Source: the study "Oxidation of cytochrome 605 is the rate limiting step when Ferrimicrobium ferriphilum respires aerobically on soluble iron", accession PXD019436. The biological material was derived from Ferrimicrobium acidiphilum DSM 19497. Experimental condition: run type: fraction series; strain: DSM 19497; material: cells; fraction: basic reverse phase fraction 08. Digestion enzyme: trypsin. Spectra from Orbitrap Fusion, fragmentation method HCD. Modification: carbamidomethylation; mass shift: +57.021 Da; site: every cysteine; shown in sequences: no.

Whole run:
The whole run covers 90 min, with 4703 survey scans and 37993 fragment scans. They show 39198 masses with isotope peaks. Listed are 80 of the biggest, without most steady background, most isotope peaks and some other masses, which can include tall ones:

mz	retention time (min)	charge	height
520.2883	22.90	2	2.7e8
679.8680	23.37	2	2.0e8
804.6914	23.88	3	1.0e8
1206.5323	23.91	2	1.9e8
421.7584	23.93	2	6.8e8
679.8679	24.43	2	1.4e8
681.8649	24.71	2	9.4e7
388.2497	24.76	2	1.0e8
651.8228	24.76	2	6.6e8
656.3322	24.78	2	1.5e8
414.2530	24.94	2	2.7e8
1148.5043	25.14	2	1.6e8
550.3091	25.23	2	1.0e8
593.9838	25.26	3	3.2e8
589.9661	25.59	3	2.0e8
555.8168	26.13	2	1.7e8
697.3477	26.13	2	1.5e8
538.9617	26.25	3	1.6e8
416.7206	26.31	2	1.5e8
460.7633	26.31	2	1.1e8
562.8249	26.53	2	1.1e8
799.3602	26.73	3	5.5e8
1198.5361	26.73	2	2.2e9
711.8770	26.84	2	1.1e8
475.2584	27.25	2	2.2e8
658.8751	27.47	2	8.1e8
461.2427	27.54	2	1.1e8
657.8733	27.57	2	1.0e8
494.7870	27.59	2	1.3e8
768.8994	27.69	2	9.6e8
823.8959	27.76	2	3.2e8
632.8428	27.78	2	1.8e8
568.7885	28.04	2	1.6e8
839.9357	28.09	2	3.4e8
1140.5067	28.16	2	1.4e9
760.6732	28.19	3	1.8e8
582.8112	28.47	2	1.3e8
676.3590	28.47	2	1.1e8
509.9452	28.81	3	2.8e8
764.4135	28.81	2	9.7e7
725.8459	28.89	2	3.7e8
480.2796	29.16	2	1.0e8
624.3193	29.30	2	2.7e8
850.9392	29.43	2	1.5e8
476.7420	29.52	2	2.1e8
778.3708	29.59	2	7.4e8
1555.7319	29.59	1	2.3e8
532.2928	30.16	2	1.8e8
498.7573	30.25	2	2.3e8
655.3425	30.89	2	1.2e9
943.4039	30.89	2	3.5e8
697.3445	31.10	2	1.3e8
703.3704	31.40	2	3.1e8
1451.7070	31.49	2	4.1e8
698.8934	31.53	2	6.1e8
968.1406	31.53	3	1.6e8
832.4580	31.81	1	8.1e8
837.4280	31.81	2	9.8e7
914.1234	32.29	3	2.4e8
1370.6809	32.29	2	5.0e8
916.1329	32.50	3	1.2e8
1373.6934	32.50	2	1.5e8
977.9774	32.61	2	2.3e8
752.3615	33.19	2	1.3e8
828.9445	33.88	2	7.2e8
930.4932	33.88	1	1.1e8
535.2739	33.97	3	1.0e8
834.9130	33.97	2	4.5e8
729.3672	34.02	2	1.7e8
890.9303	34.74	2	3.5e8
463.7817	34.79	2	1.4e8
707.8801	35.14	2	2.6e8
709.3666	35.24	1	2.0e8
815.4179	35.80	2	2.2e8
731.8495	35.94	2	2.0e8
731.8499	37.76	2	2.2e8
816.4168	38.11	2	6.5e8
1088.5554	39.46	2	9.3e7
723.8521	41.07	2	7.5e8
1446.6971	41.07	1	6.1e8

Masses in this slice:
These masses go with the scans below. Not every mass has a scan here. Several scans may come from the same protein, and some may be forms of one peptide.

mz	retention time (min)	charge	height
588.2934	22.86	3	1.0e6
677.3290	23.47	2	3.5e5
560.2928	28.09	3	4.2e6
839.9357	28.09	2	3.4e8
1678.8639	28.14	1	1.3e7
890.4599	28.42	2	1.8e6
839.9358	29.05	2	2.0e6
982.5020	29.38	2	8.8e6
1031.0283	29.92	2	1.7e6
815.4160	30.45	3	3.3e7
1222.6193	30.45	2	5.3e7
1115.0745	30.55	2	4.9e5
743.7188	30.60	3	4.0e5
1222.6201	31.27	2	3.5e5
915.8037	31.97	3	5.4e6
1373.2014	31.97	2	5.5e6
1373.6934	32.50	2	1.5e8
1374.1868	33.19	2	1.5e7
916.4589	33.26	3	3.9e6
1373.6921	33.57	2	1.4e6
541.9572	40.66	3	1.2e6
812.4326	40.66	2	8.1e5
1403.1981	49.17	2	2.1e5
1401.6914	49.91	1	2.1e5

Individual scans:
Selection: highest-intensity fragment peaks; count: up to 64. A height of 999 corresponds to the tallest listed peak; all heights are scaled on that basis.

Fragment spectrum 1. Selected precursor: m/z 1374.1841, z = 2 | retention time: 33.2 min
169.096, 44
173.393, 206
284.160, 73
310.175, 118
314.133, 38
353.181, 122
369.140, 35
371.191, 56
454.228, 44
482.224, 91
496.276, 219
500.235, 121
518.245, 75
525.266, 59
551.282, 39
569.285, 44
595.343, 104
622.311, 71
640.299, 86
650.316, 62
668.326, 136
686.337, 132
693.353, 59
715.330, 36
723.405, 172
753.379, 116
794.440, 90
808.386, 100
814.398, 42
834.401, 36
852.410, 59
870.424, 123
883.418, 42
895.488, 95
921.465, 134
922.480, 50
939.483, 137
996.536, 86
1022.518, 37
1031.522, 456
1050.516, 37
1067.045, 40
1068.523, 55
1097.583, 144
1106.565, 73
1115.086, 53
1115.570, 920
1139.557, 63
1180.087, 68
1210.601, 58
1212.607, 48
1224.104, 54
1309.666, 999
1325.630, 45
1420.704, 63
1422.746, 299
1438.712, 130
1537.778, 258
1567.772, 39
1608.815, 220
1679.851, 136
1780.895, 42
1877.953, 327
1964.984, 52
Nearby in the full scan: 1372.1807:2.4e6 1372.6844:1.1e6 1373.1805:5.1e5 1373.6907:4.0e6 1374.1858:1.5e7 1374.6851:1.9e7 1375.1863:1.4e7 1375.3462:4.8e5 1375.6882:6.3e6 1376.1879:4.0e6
Sequence: TSLSQ(+0.98)PAPSPTAAN(+0.98)LPDTTTAGAVSVYK - 0.99
Explained peaks: {"169.096": "int PA", "284.160": "b3-H2O+", "310.175": "y2+", "314.133": "int SQ(+0.98)P", "353.181": "int PAPS", "371.191": "b4-H2O+", "454.228": "int PSPTA", "496.276": "y4+", "500.235": "b5-H2O+", "518.245": "b5+", "525.266": "int PSPTAA", "551.282": "int PAPSPT", "595.343": "y5+", "668.326": "b7-H2O+", "686.337": "b7+", "723.405": "y7+", "794.440": "y8+", "852.410": "b9-H2O+", "870.424": "b9+", "895.488": "y9+", "939.483": "y19++", "996.536": "y10+", "1022.518": "y21-H2O++", "1031.522": "y21++", "1050.516": "b11-H2O+", "1067.045": "y22++", "1068.523": "b11+", "1097.583": "y11+", "1106.565": "y23-H2O++", "1115.570": "y23++", "1139.557": "b12+", "1180.087": "y24++", "1210.601": "b13+", "1212.607": "y12+", "1309.666": "y13+", "1325.630": "b14+", "1420.704": "b15-H2O+", "1422.746": "y14+", "1438.712": "b15+", "1537.778": "y15+", "1608.815": "y16+", "1679.851": "y17+", "1780.895": "y18+", "1877.953": "y19+", "1964.984": "y20+"}

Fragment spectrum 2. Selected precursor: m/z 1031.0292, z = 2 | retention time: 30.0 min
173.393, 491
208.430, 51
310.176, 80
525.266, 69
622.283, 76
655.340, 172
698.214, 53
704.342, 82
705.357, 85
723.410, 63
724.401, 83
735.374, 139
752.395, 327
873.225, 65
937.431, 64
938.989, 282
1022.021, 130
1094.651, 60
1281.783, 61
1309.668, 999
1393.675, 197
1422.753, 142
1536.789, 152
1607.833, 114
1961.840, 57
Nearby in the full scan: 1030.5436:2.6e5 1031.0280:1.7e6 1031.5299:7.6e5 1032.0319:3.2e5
Against scan 1, this peptide measures about 686.31 Da lighter. The peaks in common include scan 1's y2+, y7+, y13+ and y14+. Shifted by that mass: that scan's b15+ to 752.395 (b8+ here).
Sequence: PSPTAANLPDTTTAGAVSVYK - 0.90
Explained peaks: {"310.176": "y2+", "525.266": "b6+", "622.283": "b7-NH3+", "655.340": "y13++", "723.410": "y7+", "724.401": "a8+", "735.374": "b8-NH3+", "752.395": "b8+", "938.989": "y19++", "1022.021": "precursor-H2O++", "1309.668": "y13+", "1422.753": "y14+", "1536.789": "y15+", "1607.833": "y16+"}

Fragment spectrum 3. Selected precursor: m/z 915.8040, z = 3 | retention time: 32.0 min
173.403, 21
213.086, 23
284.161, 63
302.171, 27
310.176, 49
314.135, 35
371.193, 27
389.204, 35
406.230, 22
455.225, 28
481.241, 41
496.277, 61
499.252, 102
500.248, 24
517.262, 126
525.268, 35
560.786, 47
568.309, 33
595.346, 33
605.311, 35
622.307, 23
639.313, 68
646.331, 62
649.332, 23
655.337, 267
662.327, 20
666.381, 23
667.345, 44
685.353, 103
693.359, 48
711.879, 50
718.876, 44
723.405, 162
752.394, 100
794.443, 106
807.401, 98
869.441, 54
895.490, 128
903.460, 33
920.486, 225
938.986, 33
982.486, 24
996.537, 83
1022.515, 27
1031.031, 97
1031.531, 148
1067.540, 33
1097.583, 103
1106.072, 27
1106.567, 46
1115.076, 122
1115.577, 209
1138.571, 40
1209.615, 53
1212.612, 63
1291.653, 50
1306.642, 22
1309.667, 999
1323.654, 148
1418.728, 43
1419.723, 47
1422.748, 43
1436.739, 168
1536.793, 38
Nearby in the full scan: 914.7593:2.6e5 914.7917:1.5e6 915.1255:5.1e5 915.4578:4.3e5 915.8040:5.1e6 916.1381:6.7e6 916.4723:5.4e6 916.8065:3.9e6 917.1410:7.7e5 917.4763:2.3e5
Relative to scan 1, this peptide measures about 1.96 Da lighter. The peaks in common include scan 1's y7+, y8+, y9+, y10+, y11+, y12+, y13+ and y14+. Moved by the same mass: that scan's b14+ to 1323.654, b15+ to 1436.739.
Sequence: TSLSQPAPSPTAANLPDTTTAGAVSVYK - 0.99
Explained peaks: {"213.086": "int PD", "284.161": "b3-H2O+", "302.171": "b3+", "310.176": "y2+", "314.135": "int PDT", "371.193": "b4-H2O+", "389.204": "b4+", "455.225": "int PTAAN", "496.277": "y4+", "499.252": "b5-H2O+", "517.262": "b5+", "525.268": "int PSPTAA", "568.309": "int PTAANL", "595.346": "y5+", "646.331": "y13-H2O++", "655.337": "y13++", "666.381": "y6+", "667.345": "b7-H2O+", "685.353": "b7+", "711.879": "y14++", "723.405": "y7+", "794.443": "y8+", "869.441": "b9+", "895.490": "y9+", "938.986": "y19++", "996.537": "y10+", "1022.515": "y21-NH3++", "1031.031": "y21++", "1031.531": "y21++ iso1", "1067.540": "b11+", "1097.583": "y11+", "1106.072": "y23-H2O++", "1106.567": "y23-NH3++", "1115.076": "y23++", "1115.577": "y23++ iso1", "1138.571": "b12+", "1209.615": "b13+", "1212.612": "y12+", "1291.653": "y13-H2O+", "1309.667": "y13+", "1323.654": "b14+", "1418.728": "b15-H2O+", "1419.723": "b15-NH3+", "1422.748": "y14+", "1436.739": "b15+", "1536.793": "y15+"}

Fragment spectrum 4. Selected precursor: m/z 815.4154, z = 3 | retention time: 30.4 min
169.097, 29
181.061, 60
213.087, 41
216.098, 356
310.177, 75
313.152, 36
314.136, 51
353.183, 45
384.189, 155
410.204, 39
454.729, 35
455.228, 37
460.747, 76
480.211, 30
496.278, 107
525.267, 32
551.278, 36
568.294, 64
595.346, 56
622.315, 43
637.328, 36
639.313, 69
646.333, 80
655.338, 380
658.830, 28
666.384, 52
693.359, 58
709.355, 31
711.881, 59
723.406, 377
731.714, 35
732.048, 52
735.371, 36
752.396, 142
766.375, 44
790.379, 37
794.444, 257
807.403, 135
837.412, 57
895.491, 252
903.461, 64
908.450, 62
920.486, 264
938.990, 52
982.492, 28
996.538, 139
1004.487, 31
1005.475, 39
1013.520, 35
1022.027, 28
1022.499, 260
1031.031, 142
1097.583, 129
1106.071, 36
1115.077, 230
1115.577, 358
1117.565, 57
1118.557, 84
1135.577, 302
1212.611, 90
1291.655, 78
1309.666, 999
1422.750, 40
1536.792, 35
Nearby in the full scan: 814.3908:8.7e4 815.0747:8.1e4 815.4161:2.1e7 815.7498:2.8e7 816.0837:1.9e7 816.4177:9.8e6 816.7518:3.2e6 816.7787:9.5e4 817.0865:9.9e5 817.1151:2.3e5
Against scan 3, this peptide measures about 301.17 Da lighter. Shared peaks include scan 3's y13+, y13++, y14+, y14++, y15+, y19++, y21++ and y23++. Shifted by that mass: scan 3's b5+ to 216.098 (b2+ here), b7+ to 384.189 (b4+ here), b11+ to 766.375 (b8+ here), b12+ to 837.412 (b9+ here), b13+ to 908.450 (b10+ here).
Sequence: SQPAPSPTAANLPDTTTAGAVSVYK - 0.99
Explained peaks: {"169.097": "int PA", "213.087": "int PD", "216.098": "b2+", "310.177": "y2+", "313.152": "b3+", "314.136": "int PDT", "353.183": "int PAPS", "384.189": "b4+", "455.228": "int PTAAN", "496.278": "y4+", "525.267": "int PSPTAA", "595.346": "y5+", "646.333": "y13-H2O++", "655.338": "y13++", "666.384": "y6+", "711.881": "y14++", "723.406": "y7+", "766.375": "b8+", "794.444": "y8+", "837.412": "b9+", "895.491": "y9+", "908.450": "b10+", "938.990": "y19++", "996.538": "y10+", "1004.487": "b11-H2O+", "1005.475": "b11-NH3+", "1022.027": "y21-H2O++", "1022.499": "b11+", "1031.031": "y21++", "1097.583": "y11+", "1106.071": "y23-H2O++", "1115.077": "y23++", "1115.577": "y23++ iso1", "1117.565": "b12-H2O+", "1118.557": "b12-NH3+", "1135.577": "b12+", "1212.611": "y12+", "1291.655": "y13-H2O+", "1309.666": "y13+", "1422.750": "y14+", "1536.792": "y15+"}

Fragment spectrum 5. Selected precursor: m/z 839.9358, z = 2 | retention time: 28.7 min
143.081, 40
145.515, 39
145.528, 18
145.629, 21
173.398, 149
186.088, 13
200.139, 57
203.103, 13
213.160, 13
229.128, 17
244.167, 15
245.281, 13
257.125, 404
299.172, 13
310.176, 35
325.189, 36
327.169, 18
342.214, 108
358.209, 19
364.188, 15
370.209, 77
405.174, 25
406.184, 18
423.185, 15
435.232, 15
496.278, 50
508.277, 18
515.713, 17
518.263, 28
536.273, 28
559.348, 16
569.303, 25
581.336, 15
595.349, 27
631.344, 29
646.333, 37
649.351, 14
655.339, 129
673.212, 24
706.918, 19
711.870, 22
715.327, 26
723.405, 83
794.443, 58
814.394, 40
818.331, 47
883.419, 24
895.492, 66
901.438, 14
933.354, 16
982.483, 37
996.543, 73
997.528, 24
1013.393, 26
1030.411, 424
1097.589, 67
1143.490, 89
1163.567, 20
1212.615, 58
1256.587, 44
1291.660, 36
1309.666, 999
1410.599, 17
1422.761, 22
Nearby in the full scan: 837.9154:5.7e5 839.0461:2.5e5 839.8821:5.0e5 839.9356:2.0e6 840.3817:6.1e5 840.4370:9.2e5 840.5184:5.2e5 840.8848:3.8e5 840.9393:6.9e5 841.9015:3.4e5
Against scan 2, the neutral mass is about 382.19 Da lighter. Shared peaks include that scan's y2+, y7+, y13+, y13++ and y14+. Moved by the same mass: scan 2's b6+ to 143.081 (b2+ here), b8+ to 370.209 (b4+ here).
Sequence: AANLPDTTTAGAVSVYK - 0.99
Explained peaks: {"143.081": "b2+", "186.088": "int AN", "203.103": "int TT", "229.128": "a3+", "257.125": "b3+", "299.172": "int ANL", "310.176": "y2+", "325.189": "int NLP", "342.214": "a4+", "370.209": "b4+", "496.278": "y4+", "595.349": "y5+", "646.333": "y13-H2O++", "649.351": "y6-NH3+", "655.339": "y13++", "723.405": "y7+", "794.443": "y8+", "895.492": "y9+", "996.543": "y10+", "1097.589": "y11+", "1212.615": "y12+", "1291.660": "y13-H2O+", "1309.666": "y13+", "1422.761": "y14+"}

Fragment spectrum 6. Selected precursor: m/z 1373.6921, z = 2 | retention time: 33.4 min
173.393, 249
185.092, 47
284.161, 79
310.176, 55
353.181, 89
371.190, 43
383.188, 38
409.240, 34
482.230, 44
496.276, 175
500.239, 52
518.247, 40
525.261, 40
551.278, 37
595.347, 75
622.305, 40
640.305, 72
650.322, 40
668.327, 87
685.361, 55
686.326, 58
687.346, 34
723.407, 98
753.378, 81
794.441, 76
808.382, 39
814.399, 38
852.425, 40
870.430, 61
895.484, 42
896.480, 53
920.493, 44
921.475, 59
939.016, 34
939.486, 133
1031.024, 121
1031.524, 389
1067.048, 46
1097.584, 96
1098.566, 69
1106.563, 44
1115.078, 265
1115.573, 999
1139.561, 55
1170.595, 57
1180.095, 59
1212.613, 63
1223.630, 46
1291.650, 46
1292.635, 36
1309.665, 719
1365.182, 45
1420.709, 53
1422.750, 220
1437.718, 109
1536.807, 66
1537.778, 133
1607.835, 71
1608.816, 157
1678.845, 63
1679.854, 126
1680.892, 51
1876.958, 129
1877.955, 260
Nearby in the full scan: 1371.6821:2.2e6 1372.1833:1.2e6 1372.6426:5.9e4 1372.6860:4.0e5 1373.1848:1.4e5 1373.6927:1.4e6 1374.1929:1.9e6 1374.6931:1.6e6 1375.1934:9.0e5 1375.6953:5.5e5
Relative to scan 1, the neutral mass is about 0.98 Da lighter. Shared peaks include scan 1's y5+, y7+, y8+, y9+, y11+, y12+, y13+ and y14+. Shifted by that mass: scan 1's b15+ to 1437.718, y15+ to 1536.807, y16+ to 1607.835, y17+ to 1678.845, y19+ to 1876.958.
Sequence: TSLSQ(+0.98)PAPSPTAANLPDTTTAGAVSVYK - 0.98
Explained peaks: {"185.092": "int PS", "284.161": "b3-H2O+", "310.176": "y2+", "353.181": "int PAPS", "371.190": "b4-H2O+", "409.240": "y3+", "496.276": "y4+", "500.239": "b5-H2O+", "518.247": "b5+", "551.278": "int PAPSPT", "595.347": "y5+", "668.327": "b7-H2O+", "686.326": "b7+", "723.407": "y7+", "794.441": "y8+", "852.425": "b9-H2O+", "870.430": "b9+", "895.484": "y9+", "1031.024": "y21++", "1097.584": "y11+", "1106.563": "y23-NH3++", "1115.078": "y23++", "1139.561": "b12+", "1170.595": "y24-H2O++", "1212.613": "y12+", "1291.650": "y13-H2O+", "1292.635": "y13-NH3+", "1309.665": "y13+", "1365.182": "precursor-NH3++", "1420.709": "b15-NH3+", "1422.750": "y14+", "1437.718": "b15+", "1536.807": "y15+", "1607.835": "y16+", "1678.845": "y17+", "1876.958": "y19+", "1877.955": "y19+ iso1"}

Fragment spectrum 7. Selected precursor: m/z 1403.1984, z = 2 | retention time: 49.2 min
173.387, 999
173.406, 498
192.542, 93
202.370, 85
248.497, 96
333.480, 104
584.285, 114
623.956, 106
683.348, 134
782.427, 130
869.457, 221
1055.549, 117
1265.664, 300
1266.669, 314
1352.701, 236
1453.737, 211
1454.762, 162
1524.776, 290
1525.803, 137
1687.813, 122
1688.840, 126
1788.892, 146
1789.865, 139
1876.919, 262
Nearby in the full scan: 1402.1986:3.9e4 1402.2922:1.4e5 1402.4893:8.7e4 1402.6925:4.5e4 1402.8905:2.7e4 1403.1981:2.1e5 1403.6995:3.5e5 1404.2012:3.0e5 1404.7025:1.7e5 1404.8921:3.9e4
Sequence: FLNAQAGDLSTYATSPIWSVVD(-18.01)GPWK - 0.35; else none of these - 0.65
Explained peaks: {"584.285": "y5+", "683.348": "y6+", "782.427": "y7+", "869.457": "y8+", "1055.549": "y9+", "1265.664": "y11+", "1266.669": "y11+ iso1", "1352.701": "y12+", "1453.737": "y13+", "1524.776": "y14+", "1788.892": "y16+"}

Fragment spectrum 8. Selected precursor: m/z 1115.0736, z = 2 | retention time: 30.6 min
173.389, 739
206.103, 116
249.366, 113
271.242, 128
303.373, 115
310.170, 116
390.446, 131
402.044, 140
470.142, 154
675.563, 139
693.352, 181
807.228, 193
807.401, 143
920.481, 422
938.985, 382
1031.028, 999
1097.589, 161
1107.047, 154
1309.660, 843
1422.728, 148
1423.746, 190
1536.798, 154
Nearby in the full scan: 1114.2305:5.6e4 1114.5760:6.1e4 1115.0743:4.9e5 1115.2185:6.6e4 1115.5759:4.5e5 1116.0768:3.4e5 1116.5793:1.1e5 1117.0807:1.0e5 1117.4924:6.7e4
Compared with scan 2, the neutral mass is about 168.09 Da heavier. Recurring here: that scan's y13+, y14+, y15+ and y19++. Moved by the same mass: scan 2's b6+ to 693.352 (b8+ here), b8+ to 920.481 (b10+ here).
Sequence: PAPSPTAANLPDTTTAGAVSVYK - 0.90
Explained peaks: {"693.352": "b8+", "807.401": "b9+", "920.481": "b10+", "938.985": "y19++", "1031.028": "y21++", "1097.589": "y11+", "1309.660": "y13+", "1422.728": "y14+", "1536.798": "y15+"}

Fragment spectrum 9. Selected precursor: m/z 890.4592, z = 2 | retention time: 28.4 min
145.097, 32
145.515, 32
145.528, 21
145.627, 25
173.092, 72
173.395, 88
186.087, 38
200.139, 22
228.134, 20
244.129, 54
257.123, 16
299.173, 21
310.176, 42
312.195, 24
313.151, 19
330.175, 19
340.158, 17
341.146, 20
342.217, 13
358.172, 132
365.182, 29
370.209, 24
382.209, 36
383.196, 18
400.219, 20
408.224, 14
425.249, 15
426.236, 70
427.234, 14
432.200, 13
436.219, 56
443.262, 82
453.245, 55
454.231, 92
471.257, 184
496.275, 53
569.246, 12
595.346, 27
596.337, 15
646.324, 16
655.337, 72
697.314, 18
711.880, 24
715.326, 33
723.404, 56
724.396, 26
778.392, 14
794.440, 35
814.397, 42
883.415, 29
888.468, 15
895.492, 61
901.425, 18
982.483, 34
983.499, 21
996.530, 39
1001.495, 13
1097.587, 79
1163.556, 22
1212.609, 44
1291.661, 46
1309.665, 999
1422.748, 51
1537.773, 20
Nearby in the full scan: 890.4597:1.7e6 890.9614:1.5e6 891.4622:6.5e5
Compared with scan 5, this peptide measures about 101.05 Da heavier. The peaks in common include that scan's y8+, y9+, y10+, y11+, y12+, y13+, y13++ and y14+. Shifted by that mass: scan 5's b2+ to 244.129 (b3+ here), b3+ to 358.172 (b4+ here), b4+ to 471.257 (b5+ here).
Sequence: TAANLPDTTTAGAVSVYK - 0.99
Explained peaks: {"145.097": "a2+", "173.092": "b2+", "186.087": "int AN", "200.139": "int NL-CO", "228.134": "int NL", "244.129": "b3+", "257.123": "int AAN", "299.173": "int ANL", "310.176": "y2+", "330.175": "a4+", "340.158": "b4-H2O+", "341.146": "b4-NH3+", "358.172": "b4+", "370.209": "int AANL", "443.262": "a5+", "453.245": "b5-H2O+", "454.231": "b5-NH3+", "471.257": "b5+", "496.275": "y4+", "595.346": "y5+", "646.324": "y13-H2O++", "655.337": "y13++", "711.880": "y14++", "723.404": "y7+", "794.440": "y8+", "895.492": "y9+", "996.530": "y10+", "1097.587": "y11+", "1212.609": "y12+", "1291.661": "y13-H2O+", "1309.665": "y13+", "1422.748": "y14+"}

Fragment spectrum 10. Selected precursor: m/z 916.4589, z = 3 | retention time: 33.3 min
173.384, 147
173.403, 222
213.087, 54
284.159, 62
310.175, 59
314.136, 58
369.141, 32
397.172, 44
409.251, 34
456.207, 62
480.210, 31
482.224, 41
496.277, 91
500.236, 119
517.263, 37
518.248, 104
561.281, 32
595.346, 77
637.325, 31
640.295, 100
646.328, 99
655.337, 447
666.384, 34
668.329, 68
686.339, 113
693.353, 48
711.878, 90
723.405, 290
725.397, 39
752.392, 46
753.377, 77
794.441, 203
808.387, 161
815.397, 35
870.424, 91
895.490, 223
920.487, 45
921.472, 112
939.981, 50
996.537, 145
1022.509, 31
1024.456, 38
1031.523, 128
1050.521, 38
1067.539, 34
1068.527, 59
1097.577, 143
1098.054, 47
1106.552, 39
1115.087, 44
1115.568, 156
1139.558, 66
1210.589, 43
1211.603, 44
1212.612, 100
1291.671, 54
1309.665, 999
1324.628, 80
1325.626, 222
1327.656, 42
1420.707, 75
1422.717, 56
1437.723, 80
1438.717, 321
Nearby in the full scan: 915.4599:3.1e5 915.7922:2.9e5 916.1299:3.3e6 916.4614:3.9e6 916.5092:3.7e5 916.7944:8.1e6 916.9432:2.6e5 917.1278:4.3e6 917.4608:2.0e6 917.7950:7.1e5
Same neutral mass as scan 1, at another charge and at about the same time. Shared peaks include that scan's y8+, y9+, y10+, y11+, y12+, y13+, y21++ and y23++.
Sequence: TSLSQ(+0.98)PAPSPTAAN(+0.98)LPDTTTAGAVSVYK - 0.95
Explained peaks: {"213.087": "int PD", "284.159": "b3-H2O+", "310.175": "y2+", "314.136": "int SQ(+0.98)P", "456.207": "int PTAAN(+0.98)", "496.277": "y4+", "500.236": "b5-H2O+", "518.248": "b5+", "595.346": "y5+", "646.328": "y13-H2O++", "655.337": "y13++", "666.384": "y6+", "668.329": "b7-H2O+", "686.339": "b7+", "711.878": "y14++", "723.405": "y7+", "794.441": "y8+", "870.424": "b9+", "895.490": "y9+", "996.537": "y10+", "1022.509": "y21-H2O++", "1031.523": "y21++", "1050.521": "b11-H2O+", "1068.527": "b11+", "1097.577": "y11+", "1106.552": "y23-H2O++", "1115.568": "y23++", "1139.558": "b12+", "1210.589": "b13+", "1211.603": "b13+ iso1", "1212.612": "y12+", "1309.665": "y13+", "1325.626": "b14+", "1420.707": "b15-H2O+", "1438.717": "b15+"}

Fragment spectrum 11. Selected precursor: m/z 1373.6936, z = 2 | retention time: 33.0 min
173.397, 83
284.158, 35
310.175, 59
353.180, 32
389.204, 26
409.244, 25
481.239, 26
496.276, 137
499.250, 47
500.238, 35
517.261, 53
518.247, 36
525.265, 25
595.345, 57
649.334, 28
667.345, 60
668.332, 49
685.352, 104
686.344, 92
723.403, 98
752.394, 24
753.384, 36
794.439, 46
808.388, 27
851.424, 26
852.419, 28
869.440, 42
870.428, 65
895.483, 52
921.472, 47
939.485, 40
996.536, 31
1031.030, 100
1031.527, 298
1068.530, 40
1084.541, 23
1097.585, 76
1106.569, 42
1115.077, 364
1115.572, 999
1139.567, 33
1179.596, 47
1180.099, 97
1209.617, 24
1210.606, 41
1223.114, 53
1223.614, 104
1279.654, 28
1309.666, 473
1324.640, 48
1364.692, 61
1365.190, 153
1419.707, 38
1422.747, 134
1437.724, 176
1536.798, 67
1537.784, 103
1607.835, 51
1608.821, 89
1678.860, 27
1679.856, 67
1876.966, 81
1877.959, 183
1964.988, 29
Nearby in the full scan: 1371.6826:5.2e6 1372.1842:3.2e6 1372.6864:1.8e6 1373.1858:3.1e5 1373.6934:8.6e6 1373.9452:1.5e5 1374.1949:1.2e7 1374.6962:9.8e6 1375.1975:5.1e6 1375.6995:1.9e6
Same precursor as scan 6 and at about the same time. A modification may sit on another residue here, which would move the fragments between the two sites. The peaks in common include scan 6's y4+, y5+, y7+, y8+, y9+, y11+, y13+ and y14+.
Sequence: TSLSQPAPSPTAAN(+0.98)LPDTTTAGAVSVYK - 0.70; else none of these - 0.30
Explained peaks: {"284.158": "b3-H2O+", "310.175": "y2+", "353.180": "int PAPS", "389.204": "b4+", "409.244": "y3+", "496.276": "y4+", "499.250": "b5-H2O+", "500.238": "b5-NH3+", "517.261": "b5+", "525.265": "int PSPTAA", "595.345": "y5+", "667.345": "b7-H2O+", "668.332": "b7-NH3+", "685.352": "b7+", "723.403": "y7+", "794.439": "y8+", "851.424": "b9-H2O+", "852.419": "b9-NH3+", "869.440": "b9+", "895.483": "y9+", "939.485": "y19++", "996.536": "y10+", "1031.527": "y21++", "1097.585": "y11+", "1106.569": "y23-H2O++", "1115.572": "y23++", "1179.596": "y24++", "1180.099": "y24++ iso1", "1209.617": "b13+", "1223.114": "y25++", "1223.614": "y25++ iso1", "1279.654": "y26++", "1309.666": "y13+", "1324.640": "b14+", "1364.692": "precursor-H2O++", "1365.190": "precursor-NH3++", "1419.707": "b15-H2O+", "1422.747": "y14+", "1437.724": "b15+", "1537.784": "y15+", "1608.821": "y16+", "1679.856": "y17+", "1877.959": "y19+", "1964.988": "y20+"}

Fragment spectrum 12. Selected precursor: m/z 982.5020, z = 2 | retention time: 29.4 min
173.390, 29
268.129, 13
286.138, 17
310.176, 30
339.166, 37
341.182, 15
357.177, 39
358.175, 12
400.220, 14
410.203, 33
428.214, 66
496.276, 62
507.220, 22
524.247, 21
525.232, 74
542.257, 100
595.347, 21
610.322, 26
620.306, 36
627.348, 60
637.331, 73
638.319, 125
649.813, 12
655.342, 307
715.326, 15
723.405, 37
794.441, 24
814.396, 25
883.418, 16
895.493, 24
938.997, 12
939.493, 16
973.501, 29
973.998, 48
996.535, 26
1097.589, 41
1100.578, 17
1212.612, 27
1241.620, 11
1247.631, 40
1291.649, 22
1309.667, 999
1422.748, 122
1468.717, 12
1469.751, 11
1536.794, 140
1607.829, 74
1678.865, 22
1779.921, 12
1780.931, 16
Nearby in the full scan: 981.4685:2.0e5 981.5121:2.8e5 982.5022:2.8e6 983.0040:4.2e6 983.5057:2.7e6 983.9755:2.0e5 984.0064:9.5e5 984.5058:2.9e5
Against scan 2, the neutral mass is about 97.05 Da lighter. Recurring here: that scan's y2+, y7+, y13+, y14+, y15+, y16+ and y19++. Moved by the same mass: that scan's b6+ to 428.214 (b5+ here), b8+ to 655.342 (b7+ here).
Sequence: SPTAANLPDTTTAGAVSVYK - 0.99
Explained peaks: {"268.129": "b3-H2O+", "286.138": "b3+", "310.176": "y2+", "339.166": "b4-H2O+", "341.182": "int PTAA", "357.177": "b4+", "358.175": "int TAAN", "400.220": "a5+", "410.203": "b5-H2O+", "428.214": "b5+", "496.276": "y4+", "524.247": "b6-H2O+", "525.232": "b6-NH3+", "542.257": "b6+", "595.347": "y5+", "627.348": "a7+", "637.331": "b7-H2O+", "638.319": "b7-NH3+", "655.342": "b7+", "723.405": "y7+", "794.441": "y8+", "895.493": "y9+", "938.997": "y19++", "939.493": "y19++ iso1", "973.501": "precursor-H2O++", "973.998": "precursor-NH3++", "996.535": "y10+", "1097.589": "y11+", "1212.612": "y12+", "1291.649": "y13-H2O+", "1309.667": "y13+", "1422.748": "y14+", "1468.717": "b16+", "1536.794": "y15+", "1607.829": "y16+", "1678.865": "y17+", "1779.921": "y18+", "1780.931": "y18+ iso1"}

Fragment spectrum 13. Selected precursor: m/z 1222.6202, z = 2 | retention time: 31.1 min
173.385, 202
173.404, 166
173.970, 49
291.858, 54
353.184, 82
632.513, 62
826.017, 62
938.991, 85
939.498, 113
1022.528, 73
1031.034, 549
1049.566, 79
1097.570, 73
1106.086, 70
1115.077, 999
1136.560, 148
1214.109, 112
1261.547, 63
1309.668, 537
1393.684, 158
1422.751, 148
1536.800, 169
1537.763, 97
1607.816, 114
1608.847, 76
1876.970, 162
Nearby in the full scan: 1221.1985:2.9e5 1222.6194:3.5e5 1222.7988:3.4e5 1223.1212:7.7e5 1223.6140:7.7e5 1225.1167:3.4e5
Same neutral mass as scan 4, at another charge. The peaks in common include that scan's y13+, y14+, y15+, y19++, y21++ and y23++.
Sequence: SQPAPSPTAANLPDTTTAGAVSVYK - 0.90
Explained peaks: {"353.184": "int PAPS", "938.991": "y19++", "939.498": "y19++ iso1", "1022.528": "y21-NH3++", "1031.034": "y21++", "1106.086": "y23-H2O++", "1115.077": "y23++", "1214.109": "precursor-NH3++", "1309.668": "y13+", "1422.751": "y14+", "1536.800": "y15+", "1607.816": "y16+", "1876.970": "y19+"}

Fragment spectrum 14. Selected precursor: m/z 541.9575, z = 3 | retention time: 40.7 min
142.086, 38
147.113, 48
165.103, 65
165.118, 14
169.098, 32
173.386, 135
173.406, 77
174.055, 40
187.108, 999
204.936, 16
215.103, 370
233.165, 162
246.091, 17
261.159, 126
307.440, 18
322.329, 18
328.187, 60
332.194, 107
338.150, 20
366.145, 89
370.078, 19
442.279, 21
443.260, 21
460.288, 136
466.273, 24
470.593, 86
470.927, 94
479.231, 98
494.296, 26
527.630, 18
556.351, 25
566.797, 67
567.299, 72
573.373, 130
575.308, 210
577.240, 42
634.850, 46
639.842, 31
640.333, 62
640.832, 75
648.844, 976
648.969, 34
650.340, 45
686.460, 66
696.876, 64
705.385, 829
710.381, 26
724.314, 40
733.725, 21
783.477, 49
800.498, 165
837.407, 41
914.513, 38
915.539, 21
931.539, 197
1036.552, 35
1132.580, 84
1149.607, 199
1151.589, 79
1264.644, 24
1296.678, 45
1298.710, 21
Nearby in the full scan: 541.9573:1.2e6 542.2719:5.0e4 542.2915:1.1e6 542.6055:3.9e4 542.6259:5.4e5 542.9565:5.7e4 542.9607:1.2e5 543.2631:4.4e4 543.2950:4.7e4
Sequence: DVIFW(+31.99)MNLLKANK - 0.90
Explained peaks: {"147.113": "y1+", "187.108": "a2+", "215.103": "b2+", "246.091": "int MN", "261.159": "y2+", "328.187": "b3+", "332.194": "y3+", "338.150": "int FW(+31.99)-CO", "366.145": "int FW(+31.99)", "442.279": "y4-H2O+", "443.260": "y4-NH3+", "460.288": "y4+", "466.273": "y8++", "470.593": "y11+++", "470.927": "y11+++ iso1", "479.231": "int IFW(+31.99)", "556.351": "y5-NH3+", "566.797": "y9-NH3++", "567.299": "y9-NH3++ iso1", "573.373": "y5+", "575.308": "y9++", "577.240": "int W(+31.99)MNL", "640.333": "y10-NH3++", "640.832": "y10-NH3++ iso1", "648.844": "y10++", "686.460": "y6+", "696.876": "y11-NH3++", "705.385": "y11++", "783.477": "y7-NH3+", "800.498": "y7+", "914.513": "y8-NH3+", "931.539": "y8+", "1132.580": "y9-NH3+", "1149.607": "y9+", "1296.678": "y10+"}

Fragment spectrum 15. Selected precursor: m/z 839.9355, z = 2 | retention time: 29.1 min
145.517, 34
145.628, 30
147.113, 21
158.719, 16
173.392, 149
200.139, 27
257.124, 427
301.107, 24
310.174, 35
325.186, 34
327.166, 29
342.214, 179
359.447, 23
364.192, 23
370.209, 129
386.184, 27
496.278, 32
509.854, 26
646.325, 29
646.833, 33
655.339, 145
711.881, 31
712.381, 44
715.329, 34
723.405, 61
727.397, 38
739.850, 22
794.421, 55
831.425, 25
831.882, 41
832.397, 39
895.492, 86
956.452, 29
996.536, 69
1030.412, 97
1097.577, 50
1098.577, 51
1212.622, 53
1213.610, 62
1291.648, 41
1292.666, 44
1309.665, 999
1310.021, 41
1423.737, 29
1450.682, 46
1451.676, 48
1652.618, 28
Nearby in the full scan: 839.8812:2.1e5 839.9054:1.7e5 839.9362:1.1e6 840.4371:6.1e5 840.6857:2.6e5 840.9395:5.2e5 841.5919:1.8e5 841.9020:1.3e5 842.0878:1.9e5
The same precursor as scan 5 and at about the same time. Shared peaks include that scan's y4+, y7+, y9+, y10+, y11+, y12+, y13+ and y13++.
Sequence: AANLPDTTTAGAVSVYK - 0.99
Explained peaks: {"147.113": "y1+", "257.124": "b3+", "310.174": "y2+", "325.186": "int NLP", "342.214": "a4+", "370.209": "b4+", "496.278": "y4+", "646.325": "y13-H2O++", "655.339": "y13++", "711.881": "y14++", "712.381": "y14++ iso1", "723.405": "y7+", "831.425": "precursor-NH3++", "895.492": "y9+", "996.536": "y10+", "1097.577": "y11+", "1098.577": "y11+ iso1", "1212.622": "y12+", "1291.648": "y13-H2O+", "1309.665": "y13+"}

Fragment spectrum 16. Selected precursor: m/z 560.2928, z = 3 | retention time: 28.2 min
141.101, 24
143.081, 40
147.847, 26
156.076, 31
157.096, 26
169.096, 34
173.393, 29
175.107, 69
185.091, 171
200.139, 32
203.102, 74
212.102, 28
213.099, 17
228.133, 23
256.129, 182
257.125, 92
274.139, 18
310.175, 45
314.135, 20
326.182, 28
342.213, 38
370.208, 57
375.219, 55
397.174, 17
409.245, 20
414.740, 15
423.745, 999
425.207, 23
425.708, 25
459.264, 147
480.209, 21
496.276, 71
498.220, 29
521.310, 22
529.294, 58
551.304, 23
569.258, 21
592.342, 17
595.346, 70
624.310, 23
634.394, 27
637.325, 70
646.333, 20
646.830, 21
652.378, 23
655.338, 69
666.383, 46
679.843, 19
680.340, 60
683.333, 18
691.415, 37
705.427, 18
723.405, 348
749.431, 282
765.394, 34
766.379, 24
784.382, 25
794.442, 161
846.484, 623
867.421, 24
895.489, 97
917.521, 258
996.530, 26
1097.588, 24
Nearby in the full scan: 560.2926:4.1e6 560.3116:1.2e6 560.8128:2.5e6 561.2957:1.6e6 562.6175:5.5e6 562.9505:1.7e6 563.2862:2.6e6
The same neutral mass as scan 15, in a different charge state. The peaks in common include scan 15's b4+, y2+, y4+, y7+, y9+, y10+, y11+ and y13++.
Sequence: AANLPDTTTAGAVSVYK - 0.99
Explained peaks: {"143.081": "b2+", "228.133": "int GAV", "256.129": "int TTA-H2O", "257.125": "b3+", "274.139": "int TTA", "310.175": "y2+", "314.135": "int PDT", "342.213": "a4+", "370.208": "b4+", "409.245": "y3+", "496.276": "y4+", "595.346": "y5+", "646.333": "y13-H2O++", "646.830": "y13-NH3++", "655.338": "y13++", "666.383": "y6+", "683.333": "b7+", "723.405": "y7+", "766.379": "b8-H2O+", "784.382": "b8+", "794.442": "y8+", "867.421": "b9-H2O+", "895.489": "y9+", "996.530": "y10+", "1097.588": "y11+"}

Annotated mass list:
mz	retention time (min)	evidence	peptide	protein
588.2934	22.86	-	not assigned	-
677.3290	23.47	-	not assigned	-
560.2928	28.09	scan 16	AANLPDTTTAGAVSVYK	oppA
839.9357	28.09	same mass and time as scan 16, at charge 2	AANLPDTTTAGAVSVYK	oppA
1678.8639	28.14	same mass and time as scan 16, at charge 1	AANLPDTTTAGAVSVYK	oppA
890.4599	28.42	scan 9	TAANLPDTTTAGAVSVYK	oppA
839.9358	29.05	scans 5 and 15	AANLPDTTTAGAVSVYK	oppA
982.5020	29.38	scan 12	SPTAANLPDTTTAGAVSVYK	oppA
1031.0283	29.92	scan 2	PSPTAANLPDTTTAGAVSVYK	oppA
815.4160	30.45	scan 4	SQPAPSPTAANLPDTTTAGAVSVYK	oppA
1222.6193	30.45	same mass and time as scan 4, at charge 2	SQPAPSPTAANLPDTTTAGAVSVYK	oppA
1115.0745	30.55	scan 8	PAPSPTAANLPDTTTAGAVSVYK	oppA
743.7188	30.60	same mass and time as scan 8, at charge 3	PAPSPTAANLPDTTTAGAVSVYK	oppA
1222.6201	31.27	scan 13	SQPAPSPTAANLPDTTTAGAVSVYK	oppA
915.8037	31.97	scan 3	TSLSQPAPSPTAANLPDTTTAGAVSVYK	oppA
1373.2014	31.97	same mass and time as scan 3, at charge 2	TSLSQPAPSPTAANLPDTTTAGAVSVYK	oppA
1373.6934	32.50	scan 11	TSLSQPAPSPTAAN(+0.98)LPDTTTAGAVSVYK (uncertain)	oppA, if the peptide is right
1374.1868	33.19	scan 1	TSLSQ(+0.98)PAPSPTAAN(+0.98)LPDTTTAGAVSVYK	oppA
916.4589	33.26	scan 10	TSLSQ(+0.98)PAPSPTAAN(+0.98)LPDTTTAGAVSVYK	oppA
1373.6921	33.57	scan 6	TSLSQ(+0.98)PAPSPTAANLPDTTTAGAVSVYK	oppA
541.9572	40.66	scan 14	DVIFW(+31.99)MNLLKANK	oppA
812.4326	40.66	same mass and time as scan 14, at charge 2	DVIFW(+31.99)MNLLKANK	oppA
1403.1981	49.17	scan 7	FLNAQAGDLSTYATSPIWSVVD(-18.01)GPWK (only a guess)	oppA, if the peptide is right
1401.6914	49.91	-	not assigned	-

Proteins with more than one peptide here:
- Scans 1, 2, 3, 4, 5, 6, 8, 9, 10, 12, 13, 14, 15 and 16: 8 peptides of Periplasmic oligopeptide-binding protein (oppA, A0A0D8FXN5). These scans cover residues 146-158 and 215-242 of its 626 residues. Scans 7 and 11 may belong here too.